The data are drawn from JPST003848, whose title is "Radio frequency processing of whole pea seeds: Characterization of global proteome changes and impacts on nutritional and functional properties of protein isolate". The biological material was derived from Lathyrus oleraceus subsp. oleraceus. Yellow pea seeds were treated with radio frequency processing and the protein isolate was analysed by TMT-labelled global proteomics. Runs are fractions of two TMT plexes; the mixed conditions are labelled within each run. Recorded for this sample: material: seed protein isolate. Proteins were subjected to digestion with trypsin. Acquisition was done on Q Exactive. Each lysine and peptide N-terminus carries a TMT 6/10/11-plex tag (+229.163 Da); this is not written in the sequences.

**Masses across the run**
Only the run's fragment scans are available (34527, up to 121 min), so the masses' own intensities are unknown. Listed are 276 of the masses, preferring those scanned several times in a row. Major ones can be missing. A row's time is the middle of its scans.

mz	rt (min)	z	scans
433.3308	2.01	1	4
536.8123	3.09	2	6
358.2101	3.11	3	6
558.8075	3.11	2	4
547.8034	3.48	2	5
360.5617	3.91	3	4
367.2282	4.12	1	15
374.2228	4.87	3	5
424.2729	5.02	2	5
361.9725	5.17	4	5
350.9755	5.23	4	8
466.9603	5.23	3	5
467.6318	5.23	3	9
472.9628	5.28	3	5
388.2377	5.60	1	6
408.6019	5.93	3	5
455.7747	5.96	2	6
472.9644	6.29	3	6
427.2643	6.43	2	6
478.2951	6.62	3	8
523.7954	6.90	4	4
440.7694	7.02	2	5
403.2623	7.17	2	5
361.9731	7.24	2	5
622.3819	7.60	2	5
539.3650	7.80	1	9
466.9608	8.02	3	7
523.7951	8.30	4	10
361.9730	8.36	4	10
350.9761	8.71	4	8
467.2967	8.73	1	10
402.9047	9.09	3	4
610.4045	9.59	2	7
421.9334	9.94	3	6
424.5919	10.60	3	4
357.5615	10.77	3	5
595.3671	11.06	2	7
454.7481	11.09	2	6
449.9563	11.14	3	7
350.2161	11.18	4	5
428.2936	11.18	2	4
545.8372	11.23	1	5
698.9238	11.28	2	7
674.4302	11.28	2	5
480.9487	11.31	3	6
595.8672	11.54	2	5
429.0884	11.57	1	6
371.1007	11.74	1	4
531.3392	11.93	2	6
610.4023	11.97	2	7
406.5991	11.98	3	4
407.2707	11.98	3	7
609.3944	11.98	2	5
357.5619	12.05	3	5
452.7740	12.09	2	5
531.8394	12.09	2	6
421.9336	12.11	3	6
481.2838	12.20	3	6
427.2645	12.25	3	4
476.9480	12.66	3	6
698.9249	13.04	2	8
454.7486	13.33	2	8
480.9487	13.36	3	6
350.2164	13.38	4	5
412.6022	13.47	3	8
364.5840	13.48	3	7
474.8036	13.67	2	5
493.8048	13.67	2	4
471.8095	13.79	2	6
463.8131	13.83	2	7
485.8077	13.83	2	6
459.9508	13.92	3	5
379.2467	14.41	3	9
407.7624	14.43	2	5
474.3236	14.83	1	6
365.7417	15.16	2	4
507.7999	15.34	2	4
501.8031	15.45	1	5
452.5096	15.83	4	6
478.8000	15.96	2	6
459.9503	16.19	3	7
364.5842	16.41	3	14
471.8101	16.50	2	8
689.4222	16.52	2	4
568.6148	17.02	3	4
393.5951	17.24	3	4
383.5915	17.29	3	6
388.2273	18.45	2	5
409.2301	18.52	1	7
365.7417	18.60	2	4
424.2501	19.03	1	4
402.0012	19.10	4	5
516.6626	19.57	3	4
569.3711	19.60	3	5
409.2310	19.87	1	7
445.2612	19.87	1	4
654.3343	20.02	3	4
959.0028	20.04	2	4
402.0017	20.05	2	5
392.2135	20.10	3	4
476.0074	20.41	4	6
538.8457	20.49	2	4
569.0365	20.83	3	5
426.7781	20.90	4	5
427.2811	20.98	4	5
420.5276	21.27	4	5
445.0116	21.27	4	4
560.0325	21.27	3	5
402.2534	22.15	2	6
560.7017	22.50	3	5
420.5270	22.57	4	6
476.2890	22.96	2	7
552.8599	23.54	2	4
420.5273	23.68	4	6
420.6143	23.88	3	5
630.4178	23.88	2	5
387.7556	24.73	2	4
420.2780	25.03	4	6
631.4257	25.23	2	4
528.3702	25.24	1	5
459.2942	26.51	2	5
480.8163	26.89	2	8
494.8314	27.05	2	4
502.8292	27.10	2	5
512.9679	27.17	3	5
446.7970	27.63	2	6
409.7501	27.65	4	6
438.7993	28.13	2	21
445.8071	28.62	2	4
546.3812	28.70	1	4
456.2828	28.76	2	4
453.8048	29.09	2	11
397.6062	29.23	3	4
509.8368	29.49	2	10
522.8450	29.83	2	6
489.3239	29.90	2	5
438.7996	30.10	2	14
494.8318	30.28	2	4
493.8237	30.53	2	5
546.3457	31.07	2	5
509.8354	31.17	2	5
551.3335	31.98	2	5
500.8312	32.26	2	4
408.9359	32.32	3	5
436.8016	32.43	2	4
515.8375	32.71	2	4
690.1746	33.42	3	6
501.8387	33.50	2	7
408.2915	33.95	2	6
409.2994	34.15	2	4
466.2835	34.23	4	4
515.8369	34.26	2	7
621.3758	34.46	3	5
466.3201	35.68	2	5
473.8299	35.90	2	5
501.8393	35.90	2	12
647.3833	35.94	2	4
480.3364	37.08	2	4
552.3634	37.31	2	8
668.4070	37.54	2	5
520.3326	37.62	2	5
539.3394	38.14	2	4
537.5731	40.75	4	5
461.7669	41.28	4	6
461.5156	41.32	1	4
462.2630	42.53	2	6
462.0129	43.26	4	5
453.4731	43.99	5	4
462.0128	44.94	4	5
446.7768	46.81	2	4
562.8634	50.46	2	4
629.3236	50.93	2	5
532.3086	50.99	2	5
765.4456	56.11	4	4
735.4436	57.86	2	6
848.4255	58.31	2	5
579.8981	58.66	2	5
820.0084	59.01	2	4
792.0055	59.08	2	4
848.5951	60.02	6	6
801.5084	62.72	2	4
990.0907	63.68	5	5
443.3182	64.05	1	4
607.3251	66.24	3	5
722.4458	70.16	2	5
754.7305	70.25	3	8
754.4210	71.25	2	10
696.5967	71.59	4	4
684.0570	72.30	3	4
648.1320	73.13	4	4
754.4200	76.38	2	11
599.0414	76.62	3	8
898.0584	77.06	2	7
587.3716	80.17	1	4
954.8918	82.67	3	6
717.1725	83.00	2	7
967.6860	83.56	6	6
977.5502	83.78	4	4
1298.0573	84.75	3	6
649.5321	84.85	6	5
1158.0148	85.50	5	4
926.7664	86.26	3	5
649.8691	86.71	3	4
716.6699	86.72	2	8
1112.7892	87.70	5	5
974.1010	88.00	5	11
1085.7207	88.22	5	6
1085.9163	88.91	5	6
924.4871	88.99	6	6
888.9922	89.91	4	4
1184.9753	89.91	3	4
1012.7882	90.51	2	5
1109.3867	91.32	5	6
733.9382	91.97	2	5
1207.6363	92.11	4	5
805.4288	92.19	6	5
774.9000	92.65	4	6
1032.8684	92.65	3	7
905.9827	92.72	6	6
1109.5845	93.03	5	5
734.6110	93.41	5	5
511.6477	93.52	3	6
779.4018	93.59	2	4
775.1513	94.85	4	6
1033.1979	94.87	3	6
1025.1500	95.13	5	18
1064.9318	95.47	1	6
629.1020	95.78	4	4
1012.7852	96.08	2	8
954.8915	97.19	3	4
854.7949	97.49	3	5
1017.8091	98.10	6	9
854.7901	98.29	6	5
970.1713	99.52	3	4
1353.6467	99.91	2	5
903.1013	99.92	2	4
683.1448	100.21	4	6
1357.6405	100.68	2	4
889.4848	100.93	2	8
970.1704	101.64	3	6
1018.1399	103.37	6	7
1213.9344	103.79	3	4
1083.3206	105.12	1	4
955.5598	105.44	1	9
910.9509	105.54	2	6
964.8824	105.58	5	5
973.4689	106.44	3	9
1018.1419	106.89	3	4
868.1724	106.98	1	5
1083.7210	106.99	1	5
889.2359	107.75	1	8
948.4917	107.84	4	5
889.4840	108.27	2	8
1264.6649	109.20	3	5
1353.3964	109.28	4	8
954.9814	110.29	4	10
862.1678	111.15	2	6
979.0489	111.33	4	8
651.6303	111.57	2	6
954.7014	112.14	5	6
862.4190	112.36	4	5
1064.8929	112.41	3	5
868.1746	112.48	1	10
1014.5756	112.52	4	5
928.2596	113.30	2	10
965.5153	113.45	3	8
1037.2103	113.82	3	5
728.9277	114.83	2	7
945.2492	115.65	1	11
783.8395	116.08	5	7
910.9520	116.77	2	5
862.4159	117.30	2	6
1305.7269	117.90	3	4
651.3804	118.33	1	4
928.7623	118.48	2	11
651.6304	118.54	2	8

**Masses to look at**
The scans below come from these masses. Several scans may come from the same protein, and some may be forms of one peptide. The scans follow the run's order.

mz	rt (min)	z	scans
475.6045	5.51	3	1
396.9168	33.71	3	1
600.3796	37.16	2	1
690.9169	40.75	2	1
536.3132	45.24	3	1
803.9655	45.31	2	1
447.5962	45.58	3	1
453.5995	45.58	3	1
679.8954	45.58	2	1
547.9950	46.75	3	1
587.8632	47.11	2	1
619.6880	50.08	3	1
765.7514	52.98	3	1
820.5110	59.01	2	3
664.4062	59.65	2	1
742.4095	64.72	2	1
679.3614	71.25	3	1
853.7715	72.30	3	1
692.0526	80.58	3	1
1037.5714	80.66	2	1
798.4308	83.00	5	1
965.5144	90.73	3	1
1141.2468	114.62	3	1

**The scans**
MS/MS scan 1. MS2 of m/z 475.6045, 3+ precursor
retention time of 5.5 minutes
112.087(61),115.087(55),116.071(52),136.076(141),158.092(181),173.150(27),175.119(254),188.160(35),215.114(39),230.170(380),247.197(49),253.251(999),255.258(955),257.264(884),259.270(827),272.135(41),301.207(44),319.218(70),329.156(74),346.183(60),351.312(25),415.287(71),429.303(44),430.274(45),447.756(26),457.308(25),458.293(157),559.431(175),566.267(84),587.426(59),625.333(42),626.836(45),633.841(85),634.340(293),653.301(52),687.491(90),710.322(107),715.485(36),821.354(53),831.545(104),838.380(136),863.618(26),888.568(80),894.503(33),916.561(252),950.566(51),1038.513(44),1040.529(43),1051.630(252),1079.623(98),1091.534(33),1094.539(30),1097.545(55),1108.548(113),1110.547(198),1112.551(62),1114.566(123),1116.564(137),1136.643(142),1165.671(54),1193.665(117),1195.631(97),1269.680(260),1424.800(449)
Fragment ions:
m/z 112.087: imm(R-NH3)
m/z 136.076: imm(Y)
m/z 158.092: y1-NH3
m/z 175.119: y1
m/z 215.114: y2-NH3
m/z 230.170: tag ion
m/z 272.135: y3-NH3
m/z 329.156: y4-NH3
m/z 346.183: y4
m/z 430.274: b4^2+
m/z 559.431: a1
m/z 566.267: y6
m/z 587.426: b1
m/z 653.301: y7
m/z 687.491: a2
m/z 710.322: y8
m/z 715.485: b2
m/z 821.354: y9-NH3
m/z 838.380: y9
m/z 888.568: a5
m/z 916.561: b5
m/z 1051.630: a6
m/z 1079.623: b6
m/z 1136.643: b7
m/z 1165.671: a8
m/z 1193.665: b8
m/z 1424.800: parent
Possible sequences:
1) KQGSGYGGGR | almost certain
Protein: Uncharacterized protein (KIW84_011824, A0A9D5BFW8)

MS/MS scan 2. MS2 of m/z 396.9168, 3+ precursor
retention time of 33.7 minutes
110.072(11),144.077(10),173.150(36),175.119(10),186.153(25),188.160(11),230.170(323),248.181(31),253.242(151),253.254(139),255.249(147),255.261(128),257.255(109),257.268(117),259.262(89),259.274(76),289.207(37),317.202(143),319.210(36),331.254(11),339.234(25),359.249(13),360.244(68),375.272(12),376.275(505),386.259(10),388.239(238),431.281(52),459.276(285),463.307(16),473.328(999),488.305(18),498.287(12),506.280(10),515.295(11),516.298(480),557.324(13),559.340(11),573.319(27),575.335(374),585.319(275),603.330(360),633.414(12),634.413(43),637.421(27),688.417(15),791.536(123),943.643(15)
Fragment ions:
m/z 230.170: tag ion
m/z 289.207: a1
m/z 317.202: b1
m/z 359.249: y1-NH3
m/z 360.244: a2
m/z 376.275: y1
m/z 388.239: b2
m/z 431.281: a3
m/z 459.276: b3
m/z 473.328: y2
m/z 488.305: a4
m/z 498.287: b4-H2O
m/z 516.298: b4
m/z 575.335: a5
m/z 585.319: b5-H2O
m/z 603.330: b5
Possible sequences:
1) SAAGSIPK | almost certain
Protein: Non-specific lipid-transfer protein 1 (A0A161AT60)

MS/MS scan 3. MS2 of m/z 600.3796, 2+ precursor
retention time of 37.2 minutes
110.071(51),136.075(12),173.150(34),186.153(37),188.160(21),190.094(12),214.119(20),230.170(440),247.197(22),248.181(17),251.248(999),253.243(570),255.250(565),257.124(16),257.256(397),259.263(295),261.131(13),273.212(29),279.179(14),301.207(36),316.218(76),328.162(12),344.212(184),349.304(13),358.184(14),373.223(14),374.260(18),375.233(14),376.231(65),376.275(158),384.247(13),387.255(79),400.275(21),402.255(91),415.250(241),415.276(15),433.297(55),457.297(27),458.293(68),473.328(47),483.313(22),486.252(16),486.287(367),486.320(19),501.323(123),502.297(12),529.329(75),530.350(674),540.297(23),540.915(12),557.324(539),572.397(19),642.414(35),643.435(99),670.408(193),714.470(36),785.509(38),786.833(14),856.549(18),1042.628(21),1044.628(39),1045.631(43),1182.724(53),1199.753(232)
Fragment ions:
m/z 214.119: int AAA
m/z 230.170: tag ion
m/z 316.218: a1
m/z 344.212: b1
m/z 376.275: y1
m/z 387.255: a2
m/z 415.250: b2
m/z 433.297: y2
m/z 458.293: a3
m/z 486.287: b3
m/z 529.329: a4
m/z 530.350: y3
m/z 540.297: b4-NH3
m/z 557.324: b4
m/z 642.414: a5
m/z 643.435: y4
m/z 670.408: b5
m/z 714.470: y5
m/z 785.509: y6
m/z 856.549: y7
m/z 1199.753: parent
Possible sequences:
1) NAAALPGK | almost certain
Protein: Non-specific lipid-transfer protein 1 (A0A161AT60)

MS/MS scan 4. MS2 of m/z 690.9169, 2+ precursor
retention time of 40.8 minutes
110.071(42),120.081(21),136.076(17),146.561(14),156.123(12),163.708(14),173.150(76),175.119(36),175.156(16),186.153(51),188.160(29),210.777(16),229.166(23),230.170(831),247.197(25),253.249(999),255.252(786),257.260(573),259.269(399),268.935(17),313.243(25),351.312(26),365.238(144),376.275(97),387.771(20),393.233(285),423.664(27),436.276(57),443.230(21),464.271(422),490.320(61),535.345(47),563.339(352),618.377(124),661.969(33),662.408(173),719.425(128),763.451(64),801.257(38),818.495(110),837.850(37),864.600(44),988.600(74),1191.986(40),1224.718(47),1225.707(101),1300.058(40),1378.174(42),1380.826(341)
Fragment ions:
m/z 136.076: imm(Y)
m/z 230.170: tag ion
m/z 365.238: a1
m/z 376.275: y1
m/z 393.233: b1
m/z 436.276: a2
m/z 464.271: b2
m/z 490.320: y2
m/z 535.345: a3
m/z 563.339: b3
m/z 618.377: y4
m/z 662.408: b4
m/z 719.425: y5
m/z 763.451: b5
m/z 818.495: y6
m/z 988.600: y8
m/z 1380.826: parent
Possible sequences:
1) YAVVTGANK | almost certain
Protein: Short-chain dehydrogenase/reductase (KIW84_045182, A0A9D4XKH2)

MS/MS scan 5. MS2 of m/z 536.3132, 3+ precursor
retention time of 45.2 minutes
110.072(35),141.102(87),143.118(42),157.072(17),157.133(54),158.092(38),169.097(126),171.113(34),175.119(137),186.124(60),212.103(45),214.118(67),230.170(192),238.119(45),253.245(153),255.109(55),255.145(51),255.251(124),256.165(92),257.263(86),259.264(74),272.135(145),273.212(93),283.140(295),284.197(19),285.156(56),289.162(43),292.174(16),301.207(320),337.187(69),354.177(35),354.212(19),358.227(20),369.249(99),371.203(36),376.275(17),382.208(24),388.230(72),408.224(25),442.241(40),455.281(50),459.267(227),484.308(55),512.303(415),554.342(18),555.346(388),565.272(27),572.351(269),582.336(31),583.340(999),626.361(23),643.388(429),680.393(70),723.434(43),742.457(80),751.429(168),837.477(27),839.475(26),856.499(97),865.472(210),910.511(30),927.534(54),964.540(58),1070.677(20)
Fragment ions:
m/z 141.102: int AP-CO
m/z 143.118: int VA-CO
m/z 158.092: y1-NH3
m/z 169.097: int AP
m/z 171.113: int VA
m/z 175.119: y1
m/z 186.124: int NV-CO
m/z 212.103: int PGG
m/z 214.118: int NV
m/z 230.170: tag ion
m/z 256.165: int AIA
m/z 272.135: y2-NH3
m/z 273.212: a1
m/z 283.140: int PAN
m/z 284.197: int VAI
m/z 285.156: int ANV
m/z 289.162: y2
m/z 301.207: b1
m/z 354.177: int APAN
m/z 371.203: y3-NH3
m/z 382.208: int PANV
m/z 388.230: y3
m/z 442.241: y4-NH3
m/z 455.281: b3
m/z 459.267: y4
m/z 484.308: a4
m/z 512.303: b4
m/z 555.346: a5
m/z 572.351: y5
m/z 583.340: b5
m/z 626.361: y6-NH3
m/z 643.388: y6
m/z 680.393: b6
m/z 723.434: a7
m/z 742.457: y7
m/z 751.429: b7
m/z 837.477: a8
m/z 839.475: y8-NH3
m/z 856.499: y8
m/z 865.472: b8
m/z 910.511: y9-NH3
m/z 927.534: y9
m/z 964.540: b9
Possible sequences:
1) APGGAPANVAIAVNR | almost certain
Protein: fructokinase (KIW84_057973, A0A9D4X4P7)

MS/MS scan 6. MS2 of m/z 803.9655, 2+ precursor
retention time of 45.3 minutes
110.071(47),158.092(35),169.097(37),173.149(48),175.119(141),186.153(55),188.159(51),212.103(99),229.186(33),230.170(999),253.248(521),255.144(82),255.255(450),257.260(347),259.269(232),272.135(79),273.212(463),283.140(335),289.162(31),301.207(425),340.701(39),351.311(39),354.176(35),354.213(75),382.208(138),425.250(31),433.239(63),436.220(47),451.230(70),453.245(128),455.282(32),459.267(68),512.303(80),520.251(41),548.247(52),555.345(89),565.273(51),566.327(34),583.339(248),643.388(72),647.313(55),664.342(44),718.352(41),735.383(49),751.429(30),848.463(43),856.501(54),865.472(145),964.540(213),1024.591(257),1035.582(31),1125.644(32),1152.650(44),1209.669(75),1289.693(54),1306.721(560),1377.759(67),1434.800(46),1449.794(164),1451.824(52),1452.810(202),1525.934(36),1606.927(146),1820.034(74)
Same neutral mass as scan 5, in a different charge state and at about the same time. The peaks in common include scan 5's b7, b8, b9, y1, y2, y4, y6 and y8.
Fragment ions:
m/z 158.092: y1-NH3
m/z 175.119: y1
m/z 212.103: int PGG
m/z 230.170: tag ion
m/z 272.135: y2-NH3
m/z 273.212: a1
m/z 283.140: int PAN
m/z 289.162: y2
m/z 301.207: b1
m/z 354.176: int APAN
m/z 382.208: int PANV
m/z 451.230: int PGGAPA
m/z 453.245: int PANVA
m/z 455.282: b3
m/z 459.267: y4
m/z 512.303: b4
m/z 555.345: a5
m/z 566.327: int PANVAI
m/z 583.339: b5
m/z 643.388: y6
m/z 751.429: b7
m/z 856.501: y8
m/z 865.472: b8
m/z 964.540: b9
m/z 1024.591: y10
m/z 1035.582: b10
m/z 1152.650: y12
m/z 1209.669: y13
m/z 1289.693: y14-NH3
m/z 1306.721: y14
m/z 1606.927: parent
Possible sequences:
1) APGGAPANVAIAVNR | almost certain
Protein: fructokinase (KIW84_057973, A0A9D4X4P7)

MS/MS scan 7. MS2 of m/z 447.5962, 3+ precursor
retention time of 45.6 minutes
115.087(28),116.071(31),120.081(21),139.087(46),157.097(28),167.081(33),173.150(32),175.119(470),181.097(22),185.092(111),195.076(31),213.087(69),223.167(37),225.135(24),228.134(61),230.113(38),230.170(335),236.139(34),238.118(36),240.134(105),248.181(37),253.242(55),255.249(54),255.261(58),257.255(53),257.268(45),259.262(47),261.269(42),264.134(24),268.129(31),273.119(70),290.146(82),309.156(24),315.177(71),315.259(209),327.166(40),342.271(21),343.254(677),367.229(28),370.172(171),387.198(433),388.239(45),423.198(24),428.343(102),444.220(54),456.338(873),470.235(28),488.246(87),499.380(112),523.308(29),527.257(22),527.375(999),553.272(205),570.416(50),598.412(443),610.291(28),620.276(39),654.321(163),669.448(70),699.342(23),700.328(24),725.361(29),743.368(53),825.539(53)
Fragment ions:
m/z 157.097: int TT[-18.0106]-CO
m/z 167.081: int TT[-18.0106]-H2O
m/z 175.119: y1
m/z 185.092: int TT[-18.0106]
m/z 213.087: int PD
m/z 230.170: tag ion
m/z 273.119: y2-NH3
m/z 290.146: y2
m/z 315.259: a1
m/z 327.166: int AATT[-18.0106]
m/z 343.254: b1
m/z 370.172: y3-NH3
m/z 387.198: y3
m/z 428.343: a2
m/z 456.338: b2
m/z 470.235: y4-H2O
m/z 488.246: y4
m/z 499.380: a3
m/z 527.375: b3
m/z 553.272: y5-H2O
m/z 570.416: a4
m/z 598.412: b4
m/z 654.321: y6-H2O
m/z 669.448: b5
m/z 725.361: y7-H2O
m/z 743.368: y7
Possible sequences:
1) LLAAATT[-18.0106]TPDR | more likely than not
2) LLAAAT[-18.0106]TTPDR | less likely
3) LLAAATTT[-18.0106]PDR | less likely
The fragments leave the site open.
Protein: Non-specific lipid-transfer protein 1 (A0A161AT60)

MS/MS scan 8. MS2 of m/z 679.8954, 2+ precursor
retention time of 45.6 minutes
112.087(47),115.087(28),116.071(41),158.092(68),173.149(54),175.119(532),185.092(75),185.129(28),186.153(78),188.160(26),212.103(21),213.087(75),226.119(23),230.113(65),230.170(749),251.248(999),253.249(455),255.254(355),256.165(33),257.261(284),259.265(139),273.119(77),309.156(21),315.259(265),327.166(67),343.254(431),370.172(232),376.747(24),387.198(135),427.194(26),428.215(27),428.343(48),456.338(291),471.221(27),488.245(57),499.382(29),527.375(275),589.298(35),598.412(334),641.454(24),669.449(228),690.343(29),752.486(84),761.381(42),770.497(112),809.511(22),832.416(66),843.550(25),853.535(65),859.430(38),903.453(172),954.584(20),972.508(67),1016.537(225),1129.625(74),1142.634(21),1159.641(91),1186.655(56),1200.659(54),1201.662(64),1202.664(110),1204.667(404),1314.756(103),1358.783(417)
Fragment ions:
m/z 112.087: imm(R-NH3)
m/z 158.092: y1-NH3
m/z 175.119: y1
m/z 185.092: int PD-CO
m/z 185.129: int LA
m/z 213.087: int PD
m/z 230.170: tag ion
m/z 256.165: int LAA
m/z 273.119: y2-NH3
m/z 315.259: a1
m/z 343.254: b1
m/z 370.172: y3-NH3
m/z 387.198: y3
m/z 428.343: a2
m/z 456.338: b2
m/z 471.221: y4-NH3
m/z 488.245: y4
m/z 499.382: a3
m/z 527.375: b3
m/z 589.298: y5
m/z 598.412: b4
m/z 641.454: a5
m/z 669.449: b5
m/z 690.343: y6
m/z 752.486: b6-H2O
m/z 761.381: y7
m/z 770.497: b6
m/z 832.416: y8
m/z 853.535: b7-H2O
m/z 903.453: y9
m/z 954.584: b8-H2O
m/z 1016.537: y10
m/z 1358.783: parent
Possible sequences:
1) LLAAATTTPDR | almost certain
Protein: Non-specific lipid-transfer protein 1 (A0A161AT60)

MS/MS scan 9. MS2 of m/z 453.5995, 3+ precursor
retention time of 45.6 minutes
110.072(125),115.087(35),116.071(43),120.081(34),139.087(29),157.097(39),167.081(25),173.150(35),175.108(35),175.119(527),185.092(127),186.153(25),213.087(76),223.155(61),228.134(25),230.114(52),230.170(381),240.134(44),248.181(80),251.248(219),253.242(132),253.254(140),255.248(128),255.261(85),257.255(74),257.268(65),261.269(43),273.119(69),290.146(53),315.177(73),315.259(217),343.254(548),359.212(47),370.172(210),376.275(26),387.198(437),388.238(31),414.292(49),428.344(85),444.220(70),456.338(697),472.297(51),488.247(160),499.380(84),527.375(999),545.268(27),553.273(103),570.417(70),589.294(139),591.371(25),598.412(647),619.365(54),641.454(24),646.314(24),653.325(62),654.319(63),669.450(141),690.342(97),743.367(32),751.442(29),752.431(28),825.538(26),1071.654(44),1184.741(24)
The same neutral mass as scan 8, in a different charge state and at about the same time. The peaks in common include that scan's b3, b4, b5, y1, y3, y4, y5 and y6.
Fragment ions:
m/z 175.119: y1
m/z 185.092: int PD-CO
m/z 213.087: int PD
m/z 230.170: tag ion
m/z 273.119: y2-NH3
m/z 290.146: y2
m/z 315.259: a1
m/z 343.254: b1
m/z 370.172: y3-NH3
m/z 387.198: y3
m/z 428.344: a2
m/z 456.338: b2
m/z 488.247: y4
m/z 499.380: a3
m/z 527.375: b3
m/z 570.417: a4
m/z 589.294: y5
m/z 598.412: b4
m/z 641.454: a5
m/z 669.450: b5
m/z 690.342: y6
m/z 743.367: y7-H2O
Possible sequences:
1) LLAAATTTPDR | almost certain
Protein: Non-specific lipid-transfer protein 1 (A0A161AT60)

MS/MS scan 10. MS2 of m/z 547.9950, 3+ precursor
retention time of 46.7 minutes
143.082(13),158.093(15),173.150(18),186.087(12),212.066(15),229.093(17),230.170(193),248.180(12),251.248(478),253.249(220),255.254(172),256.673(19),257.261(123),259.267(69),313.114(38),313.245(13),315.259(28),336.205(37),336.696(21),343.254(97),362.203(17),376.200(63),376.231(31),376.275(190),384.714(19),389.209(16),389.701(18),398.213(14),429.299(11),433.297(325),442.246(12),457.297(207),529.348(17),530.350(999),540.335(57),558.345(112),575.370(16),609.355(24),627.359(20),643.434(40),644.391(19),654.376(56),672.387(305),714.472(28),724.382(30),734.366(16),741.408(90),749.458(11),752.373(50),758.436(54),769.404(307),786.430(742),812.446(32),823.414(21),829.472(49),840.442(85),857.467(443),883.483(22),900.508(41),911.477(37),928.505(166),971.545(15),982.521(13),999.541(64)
Compared with scan 3, the neutral mass is about 442.22 Da heavier. Recurring here: that scan's y1, y2, y3, y4 and y5. Shifted by that mass: scan 3's b1 to 786.430 (b5 here), b2 to 857.467 (b6 here), b3 to 928.505 (b7 here), b4 to 999.541 (b8 here).
Fragment ions:
m/z 143.082: int AA
m/z 158.093: int NA-CO
m/z 186.087: int NA
m/z 229.093: int NN
m/z 230.170: tag ion
m/z 315.259: a1
m/z 343.254: b1
m/z 376.275: y1
m/z 429.299: a2
m/z 433.297: y2
m/z 457.297: b2
m/z 530.350: y3
m/z 540.335: b3-H2O
m/z 558.345: b3
m/z 643.434: y4
m/z 644.391: a4
m/z 654.376: b4-H2O
m/z 672.387: b4
m/z 714.472: y5
m/z 758.436: a5
m/z 769.404: b5-NH3
m/z 786.430: b5
m/z 829.472: a6
m/z 840.442: b6-NH3
m/z 857.467: b6
m/z 900.508: a7
m/z 911.477: b7-NH3
m/z 928.505: b7
m/z 971.545: a8
m/z 982.521: b8-NH3
m/z 999.541: b8
Possible sequences:
1) LNTNNAAALPGK | almost certain
Protein: Non-specific lipid-transfer protein 1 (A0A161AT60)

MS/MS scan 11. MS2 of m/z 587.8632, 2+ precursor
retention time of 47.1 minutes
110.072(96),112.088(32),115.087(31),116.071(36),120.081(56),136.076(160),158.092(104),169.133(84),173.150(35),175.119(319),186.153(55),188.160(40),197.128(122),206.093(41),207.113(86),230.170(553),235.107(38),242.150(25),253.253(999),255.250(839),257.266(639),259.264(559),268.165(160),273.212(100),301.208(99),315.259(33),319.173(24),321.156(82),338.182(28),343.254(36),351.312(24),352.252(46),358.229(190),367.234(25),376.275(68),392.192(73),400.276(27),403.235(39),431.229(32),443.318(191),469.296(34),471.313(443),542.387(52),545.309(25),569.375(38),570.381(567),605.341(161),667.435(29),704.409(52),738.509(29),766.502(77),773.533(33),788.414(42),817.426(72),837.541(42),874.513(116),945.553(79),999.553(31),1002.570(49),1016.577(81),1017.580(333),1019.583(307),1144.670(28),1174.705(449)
Fragment ions:
m/z 112.088: imm(R-NH3)
m/z 136.076: imm(Y)
m/z 158.092: y1-NH3
m/z 175.119: y1
m/z 230.170: tag ion
m/z 268.165: int PVA
m/z 273.212: a1
m/z 301.208: b1
m/z 321.156: y2-NH3
m/z 338.182: y2
m/z 358.229: b2
m/z 367.234: int GIVP
m/z 392.192: y3-NH3
m/z 431.229: int PVAY
m/z 443.318: a3
m/z 471.313: b3
m/z 542.387: a4
m/z 570.381: b4
m/z 605.341: y5
m/z 667.435: b5
m/z 704.409: y6
m/z 738.509: a6
m/z 766.502: b6
m/z 837.541: b7
m/z 874.513: y8
Possible sequences:
1) AGIVPVAYR | almost certain
Protein: Expansin (orf, Q41043)

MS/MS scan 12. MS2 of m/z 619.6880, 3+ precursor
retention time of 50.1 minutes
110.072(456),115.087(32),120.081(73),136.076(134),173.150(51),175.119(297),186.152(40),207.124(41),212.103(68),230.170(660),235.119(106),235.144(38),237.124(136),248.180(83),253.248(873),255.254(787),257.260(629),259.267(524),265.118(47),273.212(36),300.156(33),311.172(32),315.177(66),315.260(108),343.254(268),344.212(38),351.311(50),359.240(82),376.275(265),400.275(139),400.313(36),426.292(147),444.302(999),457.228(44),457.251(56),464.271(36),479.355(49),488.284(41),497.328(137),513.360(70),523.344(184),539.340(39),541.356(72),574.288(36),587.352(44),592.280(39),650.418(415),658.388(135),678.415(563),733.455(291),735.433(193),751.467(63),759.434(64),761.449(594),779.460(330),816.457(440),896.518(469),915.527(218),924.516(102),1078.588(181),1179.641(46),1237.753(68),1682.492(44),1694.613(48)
Fragment ions:
m/z 110.072: imm(H)
m/z 136.076: imm(Y)
m/z 175.119: y1
m/z 207.124: int PH-CO
m/z 230.170: tag ion
m/z 235.119: int PH
m/z 237.124: int TY-CO
m/z 265.118: int TY
m/z 300.156: int AVE
m/z 315.260: a1
m/z 343.254: b1
m/z 359.240: y3
m/z 426.292: b2-H2O
m/z 444.302: b2
m/z 488.284: y4
m/z 513.360: a3
m/z 523.344: b3-H2O
m/z 541.356: b3
m/z 587.352: y5
m/z 650.418: a4
m/z 658.388: y6
m/z 678.415: b4
m/z 751.467: a5
m/z 759.434: y7
m/z 761.449: b5-H2O
m/z 779.460: b5
m/z 816.457: y8
m/z 915.527: y9
m/z 924.516: b6-H2O
m/z 1078.588: y10
m/z 1179.641: y11
Possible sequences:
1) LTPHTYVGTAVELAR | almost certain
Protein: Adenylosuccinate lyase (KIW84_062847, A0A9D5A6E1)

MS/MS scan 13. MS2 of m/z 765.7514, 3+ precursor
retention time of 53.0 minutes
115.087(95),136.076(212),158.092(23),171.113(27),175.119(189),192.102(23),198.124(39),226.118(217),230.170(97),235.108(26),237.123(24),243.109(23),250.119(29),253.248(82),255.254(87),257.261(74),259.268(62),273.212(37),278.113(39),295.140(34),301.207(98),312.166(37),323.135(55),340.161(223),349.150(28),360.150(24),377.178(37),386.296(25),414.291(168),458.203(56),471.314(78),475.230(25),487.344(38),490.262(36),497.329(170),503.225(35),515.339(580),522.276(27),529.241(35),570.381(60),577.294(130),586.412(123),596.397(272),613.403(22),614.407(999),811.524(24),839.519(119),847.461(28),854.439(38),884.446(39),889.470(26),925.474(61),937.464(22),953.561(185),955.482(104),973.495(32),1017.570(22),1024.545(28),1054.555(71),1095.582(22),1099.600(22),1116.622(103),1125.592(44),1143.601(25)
Fragment ions: none
Possible sequences: no confident match

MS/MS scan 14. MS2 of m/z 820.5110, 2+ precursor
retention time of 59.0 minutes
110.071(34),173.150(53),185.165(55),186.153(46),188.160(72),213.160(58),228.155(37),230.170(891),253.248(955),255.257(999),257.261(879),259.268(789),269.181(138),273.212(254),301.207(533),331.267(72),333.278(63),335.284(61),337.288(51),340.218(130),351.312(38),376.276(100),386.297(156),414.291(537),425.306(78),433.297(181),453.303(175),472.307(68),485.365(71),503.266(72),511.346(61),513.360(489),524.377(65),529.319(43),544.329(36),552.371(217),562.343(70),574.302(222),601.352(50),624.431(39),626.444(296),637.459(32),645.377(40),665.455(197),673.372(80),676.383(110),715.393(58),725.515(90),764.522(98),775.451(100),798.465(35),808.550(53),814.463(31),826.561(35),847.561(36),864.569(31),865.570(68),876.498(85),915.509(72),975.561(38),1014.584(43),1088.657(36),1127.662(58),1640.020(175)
Fragment ions: none
Possible sequences: no peptide assigned

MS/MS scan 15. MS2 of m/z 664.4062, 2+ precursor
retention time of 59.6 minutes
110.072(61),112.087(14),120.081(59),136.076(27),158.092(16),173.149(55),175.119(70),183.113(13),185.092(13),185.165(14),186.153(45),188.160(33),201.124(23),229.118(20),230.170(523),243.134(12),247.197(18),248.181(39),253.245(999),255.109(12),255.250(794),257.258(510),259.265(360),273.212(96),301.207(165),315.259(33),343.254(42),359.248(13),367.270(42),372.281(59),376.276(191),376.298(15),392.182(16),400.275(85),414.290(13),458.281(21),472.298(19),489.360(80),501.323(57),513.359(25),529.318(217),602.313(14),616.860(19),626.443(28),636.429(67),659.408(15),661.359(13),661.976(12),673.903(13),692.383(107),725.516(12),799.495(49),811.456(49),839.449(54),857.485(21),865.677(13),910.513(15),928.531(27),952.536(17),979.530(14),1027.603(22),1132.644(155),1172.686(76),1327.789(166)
Fragment ions:
m/z 120.081: imm(F)
m/z 136.076: imm(Y)
m/z 230.170: tag ion
m/z 273.212: a1
m/z 301.207: b1
m/z 359.248: y1-NH3
m/z 372.281: a2
m/z 376.276: y1
m/z 392.182: int VEY
m/z 400.275: b2
m/z 489.360: y2
m/z 501.323: a3
m/z 529.318: b3
m/z 636.429: y3
m/z 692.383: b4
m/z 799.495: y4
m/z 811.456: a5
m/z 839.449: b5
m/z 928.531: y5
m/z 952.536: b6
m/z 1027.603: y6
Possible sequences:
1) AVEYFLK | almost certain
Protein: Adenylosuccinate lyase (KIW84_062847, A0A9D5A6E1)

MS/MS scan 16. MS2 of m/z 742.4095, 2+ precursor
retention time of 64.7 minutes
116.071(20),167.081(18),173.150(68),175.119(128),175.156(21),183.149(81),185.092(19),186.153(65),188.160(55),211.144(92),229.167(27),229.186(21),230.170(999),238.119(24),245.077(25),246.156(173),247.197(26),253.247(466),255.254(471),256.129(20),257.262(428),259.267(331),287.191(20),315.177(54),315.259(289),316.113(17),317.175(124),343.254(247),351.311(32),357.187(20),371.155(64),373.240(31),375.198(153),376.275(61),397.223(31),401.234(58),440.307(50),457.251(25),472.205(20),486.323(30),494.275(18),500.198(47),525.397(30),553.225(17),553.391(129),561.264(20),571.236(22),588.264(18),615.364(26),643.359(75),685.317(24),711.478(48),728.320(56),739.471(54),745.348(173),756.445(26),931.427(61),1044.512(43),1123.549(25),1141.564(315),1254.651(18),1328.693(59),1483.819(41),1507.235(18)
Fragment ions:
m/z 175.119: y1
m/z 230.170: tag ion
m/z 238.119: int PSA-H2O
m/z 246.156: y2
m/z 256.129: int PSA
m/z 315.259: a1
m/z 316.113: int ADE
m/z 343.254: b1
m/z 357.187: y3-H2O
m/z 371.155: int PSAD
m/z 375.198: y3
m/z 397.223: int PLW
m/z 440.307: b2
m/z 494.275: int PLWP
m/z 500.198: int PSADE
m/z 525.397: a3
m/z 553.391: b3
m/z 561.264: y5
m/z 571.236: int PSADEA
m/z 711.478: a4
m/z 728.320: y7-NH3
m/z 739.471: b4
m/z 745.348: y7
m/z 931.427: y8
m/z 1044.512: y9
m/z 1123.549: y10-H2O
m/z 1141.564: y10
m/z 1483.819: parent
Possible sequences:
1) LPLWPSADEAR | almost certain
Protein: fructokinase (KIW84_057973, A0A9D4X4P7)

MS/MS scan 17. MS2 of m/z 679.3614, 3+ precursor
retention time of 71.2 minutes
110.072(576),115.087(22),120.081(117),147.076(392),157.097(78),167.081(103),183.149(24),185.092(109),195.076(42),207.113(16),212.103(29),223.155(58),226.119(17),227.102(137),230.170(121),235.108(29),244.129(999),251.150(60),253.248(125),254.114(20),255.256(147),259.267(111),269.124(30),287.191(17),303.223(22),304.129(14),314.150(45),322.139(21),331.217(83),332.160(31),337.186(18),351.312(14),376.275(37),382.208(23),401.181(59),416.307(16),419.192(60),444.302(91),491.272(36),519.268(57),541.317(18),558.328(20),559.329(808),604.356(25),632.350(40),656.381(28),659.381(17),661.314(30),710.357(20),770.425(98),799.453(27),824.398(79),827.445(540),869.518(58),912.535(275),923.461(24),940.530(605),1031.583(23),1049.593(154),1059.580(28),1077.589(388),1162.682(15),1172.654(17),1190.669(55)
Fragment ions: none
Possible sequences: not identified

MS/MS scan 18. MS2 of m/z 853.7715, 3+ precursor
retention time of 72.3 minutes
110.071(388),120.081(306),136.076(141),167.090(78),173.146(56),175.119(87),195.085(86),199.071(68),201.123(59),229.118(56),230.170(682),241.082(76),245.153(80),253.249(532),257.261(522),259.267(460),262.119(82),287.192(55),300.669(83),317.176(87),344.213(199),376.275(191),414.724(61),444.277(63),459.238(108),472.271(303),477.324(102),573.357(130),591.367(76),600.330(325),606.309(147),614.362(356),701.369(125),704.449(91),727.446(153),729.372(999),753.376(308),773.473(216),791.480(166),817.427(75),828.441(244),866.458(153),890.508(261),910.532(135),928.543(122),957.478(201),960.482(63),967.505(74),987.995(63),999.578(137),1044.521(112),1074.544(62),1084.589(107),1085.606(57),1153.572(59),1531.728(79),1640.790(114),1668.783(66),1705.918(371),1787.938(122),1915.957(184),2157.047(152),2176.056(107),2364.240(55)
Fragment ions:
m/z 110.071: imm(H)
m/z 120.081: imm(F)
m/z 136.076: imm(Y)
m/z 175.119: y1
m/z 230.170: tag ion
m/z 344.213: b1
m/z 459.238: b2
m/z 606.309: b3
m/z 614.362: y6
m/z 727.446: y7
m/z 753.376: b4
m/z 866.458: b5
m/z 890.508: y8
m/z 967.505: b6
m/z 1084.589: y10
m/z 1153.572: b8
m/z 1531.728: b12
m/z 1640.790: a13
m/z 1668.783: b13
Possible sequences:
1) NDFFITGESYAGHYIPALASR picked at isotope +1 | almost certain
Protein: Carboxypeptidase (KIW84_062920, A0A9D4W6B3)

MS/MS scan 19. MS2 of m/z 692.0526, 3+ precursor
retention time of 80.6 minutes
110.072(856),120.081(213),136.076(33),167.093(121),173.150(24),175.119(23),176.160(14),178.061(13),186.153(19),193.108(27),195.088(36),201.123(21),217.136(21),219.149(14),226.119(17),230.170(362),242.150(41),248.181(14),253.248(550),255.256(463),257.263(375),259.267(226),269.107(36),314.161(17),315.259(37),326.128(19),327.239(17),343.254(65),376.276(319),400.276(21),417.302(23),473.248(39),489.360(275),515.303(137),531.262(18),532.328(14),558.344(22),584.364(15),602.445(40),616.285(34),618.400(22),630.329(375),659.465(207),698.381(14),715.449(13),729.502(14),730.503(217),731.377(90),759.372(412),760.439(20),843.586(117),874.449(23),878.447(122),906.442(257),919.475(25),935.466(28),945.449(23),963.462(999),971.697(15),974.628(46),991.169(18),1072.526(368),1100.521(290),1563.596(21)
Fragment ions:
m/z 110.072: imm(H)
m/z 120.081: imm(F)
m/z 167.093: int GH-CO
m/z 195.088: int GH
m/z 230.170: tag ion
m/z 242.150: int LAG
m/z 269.107: int HM
m/z 315.259: a1
m/z 326.128: int GHM
m/z 343.254: b1
m/z 376.276: y1
m/z 400.276: b2
m/z 489.360: y2
m/z 515.303: b3
m/z 602.445: y3
m/z 616.285: b9^2+
m/z 630.329: b4
m/z 659.465: y4
m/z 730.503: y5
m/z 731.377: a5
m/z 759.372: b5
m/z 843.586: y6
m/z 878.447: a6
m/z 906.442: b6
m/z 935.466: a7
m/z 945.449: b7-H2O
m/z 963.462: b7
m/z 974.628: y7
m/z 1072.526: a8
m/z 1100.521: b8
Possible sequences:
1) LGDDEFGHMLAGILK | almost certain
Protein: fructokinase (KIW84_057973, A0A9D4X4P7)

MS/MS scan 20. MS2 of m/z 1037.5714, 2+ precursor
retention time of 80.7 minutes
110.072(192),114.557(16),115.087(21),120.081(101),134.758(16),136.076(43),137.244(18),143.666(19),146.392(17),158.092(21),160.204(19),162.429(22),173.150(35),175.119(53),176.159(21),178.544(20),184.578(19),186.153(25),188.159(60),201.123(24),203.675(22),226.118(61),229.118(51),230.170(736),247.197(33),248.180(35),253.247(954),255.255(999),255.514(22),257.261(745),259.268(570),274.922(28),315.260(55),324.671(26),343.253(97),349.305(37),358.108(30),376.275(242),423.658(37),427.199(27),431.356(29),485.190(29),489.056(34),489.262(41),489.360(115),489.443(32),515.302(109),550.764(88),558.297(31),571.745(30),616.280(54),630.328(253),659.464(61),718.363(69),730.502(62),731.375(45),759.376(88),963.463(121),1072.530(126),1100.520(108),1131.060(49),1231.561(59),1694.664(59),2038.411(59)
The same neutral mass as scan 19, at another charge and at about the same time. Recurring here: scan 19's b5, b7, b8, b9^2+, y1, y2, y4 and y5.
Fragment ions:
m/z 110.072: imm(H)
m/z 120.081: imm(F)
m/z 230.170: tag ion
m/z 315.260: a1
m/z 343.253: b1
m/z 376.275: y1
m/z 489.360: y2
m/z 515.302: b3
m/z 550.764: b8^2+
m/z 616.280: b9^2+
m/z 630.328: b4
m/z 659.464: y4
m/z 730.502: y5
m/z 731.375: a5
m/z 759.376: b5
m/z 963.463: b7
m/z 1072.530: a8
m/z 1100.520: b8
m/z 1231.561: b9
Possible sequences:
1) LGDDEFGHMLAGILK | almost certain
Protein: fructokinase (KIW84_057973, A0A9D4X4P7)

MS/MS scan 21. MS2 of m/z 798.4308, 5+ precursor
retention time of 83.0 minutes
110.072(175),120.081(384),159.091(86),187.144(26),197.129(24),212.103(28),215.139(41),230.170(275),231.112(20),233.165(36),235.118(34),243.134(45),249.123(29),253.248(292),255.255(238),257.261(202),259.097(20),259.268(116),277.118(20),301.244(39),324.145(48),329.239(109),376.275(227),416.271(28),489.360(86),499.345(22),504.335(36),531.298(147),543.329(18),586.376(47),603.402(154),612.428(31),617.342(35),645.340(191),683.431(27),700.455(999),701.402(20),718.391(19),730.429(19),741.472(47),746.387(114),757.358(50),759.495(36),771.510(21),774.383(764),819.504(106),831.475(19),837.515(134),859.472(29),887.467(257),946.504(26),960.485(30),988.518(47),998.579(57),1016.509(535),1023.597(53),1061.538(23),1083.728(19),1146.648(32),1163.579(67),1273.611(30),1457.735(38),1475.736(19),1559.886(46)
Fragment ions:
m/z 110.072: imm(H)
m/z 120.081: imm(F)
m/z 159.091: imm(W)
m/z 187.144: int LT-CO
m/z 197.129: int LT-H2O
m/z 212.103: int PN
m/z 215.139: int LT
m/z 230.170: tag ion
m/z 235.118: int HP
m/z 243.134: int EL
m/z 249.123: int EF-CO
m/z 277.118: int EF
m/z 301.244: a1
m/z 324.145: int WH
m/z 329.239: b1
m/z 376.275: y1
m/z 416.271: b2
m/z 489.360: y2
m/z 531.298: b3
m/z 586.376: y3-NH3
m/z 603.402: y3
m/z 617.342: a4
m/z 645.340: b4
m/z 683.431: y4-NH3
m/z 700.455: y4
m/z 701.402: int DKID
m/z 746.387: a5
m/z 757.358: b5-NH3
m/z 774.383: b5
m/z 837.515: y5
m/z 859.472: a6
m/z 887.467: b6
m/z 988.518: b14-H2O^2+
m/z 1016.509: b7
m/z 1023.597: y6
m/z 1163.579: b8
Possible sequences:
1) VSDNELEFLTGSDKIDDETALTLWHPNLK | almost certain
Protein: fructokinase (KIW84_057973, A0A9D4X4P7)

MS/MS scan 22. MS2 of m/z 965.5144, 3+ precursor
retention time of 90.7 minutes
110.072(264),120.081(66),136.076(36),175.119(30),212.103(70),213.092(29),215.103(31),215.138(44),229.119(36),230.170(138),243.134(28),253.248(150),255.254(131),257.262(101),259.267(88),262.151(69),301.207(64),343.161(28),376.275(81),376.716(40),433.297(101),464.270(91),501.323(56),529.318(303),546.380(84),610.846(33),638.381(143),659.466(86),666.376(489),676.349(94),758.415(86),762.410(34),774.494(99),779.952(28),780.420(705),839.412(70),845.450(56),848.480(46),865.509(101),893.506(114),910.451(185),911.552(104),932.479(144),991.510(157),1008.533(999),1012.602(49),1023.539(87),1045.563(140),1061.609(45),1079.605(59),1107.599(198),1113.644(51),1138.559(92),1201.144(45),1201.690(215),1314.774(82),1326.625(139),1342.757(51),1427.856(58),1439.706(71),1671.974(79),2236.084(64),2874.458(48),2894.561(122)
Fragment ions:
m/z 110.072: imm(H)
m/z 136.076: imm(Y)
m/z 230.170: tag ion
m/z 301.207: b1
m/z 376.275: y1
m/z 433.297: y2
m/z 464.270: b2
m/z 546.380: y3
m/z 659.466: y4
m/z 676.349: b4
m/z 774.494: y5
m/z 839.412: b5
m/z 910.451: b6
m/z 911.552: y6
m/z 1012.602: y7
m/z 1023.539: b7
m/z 1113.644: y8
m/z 1138.559: b8
m/z 1326.625: b10
m/z 1342.757: y10
m/z 1439.706: b11
m/z 2236.084: b18
Possible sequences:
1) AYPDYALDMGIITQTTHDLLGK | almost certain
Protein: Carboxypeptidase (KIW84_062920, A0A9D4W6B3)

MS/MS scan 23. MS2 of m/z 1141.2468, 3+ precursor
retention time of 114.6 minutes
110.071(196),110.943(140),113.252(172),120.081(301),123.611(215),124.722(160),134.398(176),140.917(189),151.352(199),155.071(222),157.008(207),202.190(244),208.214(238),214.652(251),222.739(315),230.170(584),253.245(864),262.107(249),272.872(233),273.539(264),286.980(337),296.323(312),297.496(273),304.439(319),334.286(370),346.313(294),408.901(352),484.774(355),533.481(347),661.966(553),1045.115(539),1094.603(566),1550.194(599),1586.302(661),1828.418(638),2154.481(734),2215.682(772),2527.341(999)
Fragment ions: none
Possible sequences: unidentified

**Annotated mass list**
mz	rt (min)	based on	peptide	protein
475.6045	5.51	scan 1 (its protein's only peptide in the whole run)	KQGSGYGGGR	Uncharacterized protein (A0A9D5BFW8) (rests on one peptide)
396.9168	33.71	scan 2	SAAGSIPK	Non-specific lipid-transfer protein 1 (A0A161AT60)
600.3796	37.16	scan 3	NAAALPGK	Non-specific lipid-transfer protein 1 (A0A161AT60)
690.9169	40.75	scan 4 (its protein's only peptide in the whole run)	YAVVTGANK	Short-chain dehydrogenase/reductase (A0A9D4XKH2) (rests on one peptide)
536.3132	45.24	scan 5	APGGAPANVAIAVNR	fructokinase (A0A9D4X4P7)
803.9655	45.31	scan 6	APGGAPANVAIAVNR	fructokinase (A0A9D4X4P7)
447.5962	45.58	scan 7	LLAAATT[-18.0106]TPDR (site uncertain)	Non-specific lipid-transfer protein 1 (A0A161AT60)
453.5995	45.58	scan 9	LLAAATTTPDR	Non-specific lipid-transfer protein 1 (A0A161AT60)
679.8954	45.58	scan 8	LLAAATTTPDR	Non-specific lipid-transfer protein 1 (A0A161AT60)
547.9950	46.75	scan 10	LNTNNAAALPGK	Non-specific lipid-transfer protein 1 (A0A161AT60)
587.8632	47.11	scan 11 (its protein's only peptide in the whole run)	AGIVPVAYR	orf (rests on one peptide)
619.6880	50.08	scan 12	LTPHTYVGTAVELAR	Adenylosuccinate lyase (A0A9D5A6E1)
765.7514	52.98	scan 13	no label	-
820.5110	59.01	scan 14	no label	-
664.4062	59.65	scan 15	AVEYFLK	Adenylosuccinate lyase (A0A9D5A6E1)
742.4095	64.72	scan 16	LPLWPSADEAR	fructokinase (A0A9D4X4P7)
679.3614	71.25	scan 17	no label	-
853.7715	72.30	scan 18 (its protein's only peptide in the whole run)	NDFFITGESYAGHYIPALASR picked at isotope +1	Carboxypeptidase (A0A9D4W6B3) (rests on one peptide)
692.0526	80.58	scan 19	LGDDEFGHMLAGILK	fructokinase (A0A9D4X4P7)
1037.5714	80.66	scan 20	LGDDEFGHMLAGILK	fructokinase (A0A9D4X4P7)
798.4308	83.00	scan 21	VSDNELEFLTGSDKIDDETALTLWHPNLK	fructokinase (A0A9D4X4P7)
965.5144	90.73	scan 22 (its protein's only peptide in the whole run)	AYPDYALDMGIITQTTHDLLGK	Carboxypeptidase (A0A9D4W6B3) (rests on one peptide)
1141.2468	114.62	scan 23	no label	-

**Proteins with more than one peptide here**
- Scans 2, 3, 7, 8, 9 and 10: 4 peptides of Non-specific lipid-transfer protein 1 (A0A161AT60). These scans cover residues 62-72 and 81-100 of its 120 residues.
- Scans 5, 6, 16, 19, 20 and 21: 4 peptides of fructokinase (KIW84_057973, A0A9D4X4P7). These scans cover residues 43-57, 68-82, 180-190 and 205-233 of its 329 residues.
- Scans 12 and 15: 2 peptides of Adenylosuccinate lyase (KIW84_062847, A0A9D5A6E1). These scans cover residues 149-155 and 493-507 of its 521 residues.
- Scans 18 and 22: 2 peptides of Carboxypeptidase (KIW84_062920, A0A9D4W6B3). These scans cover residues 211-231 and 264-285 of its 501 residues.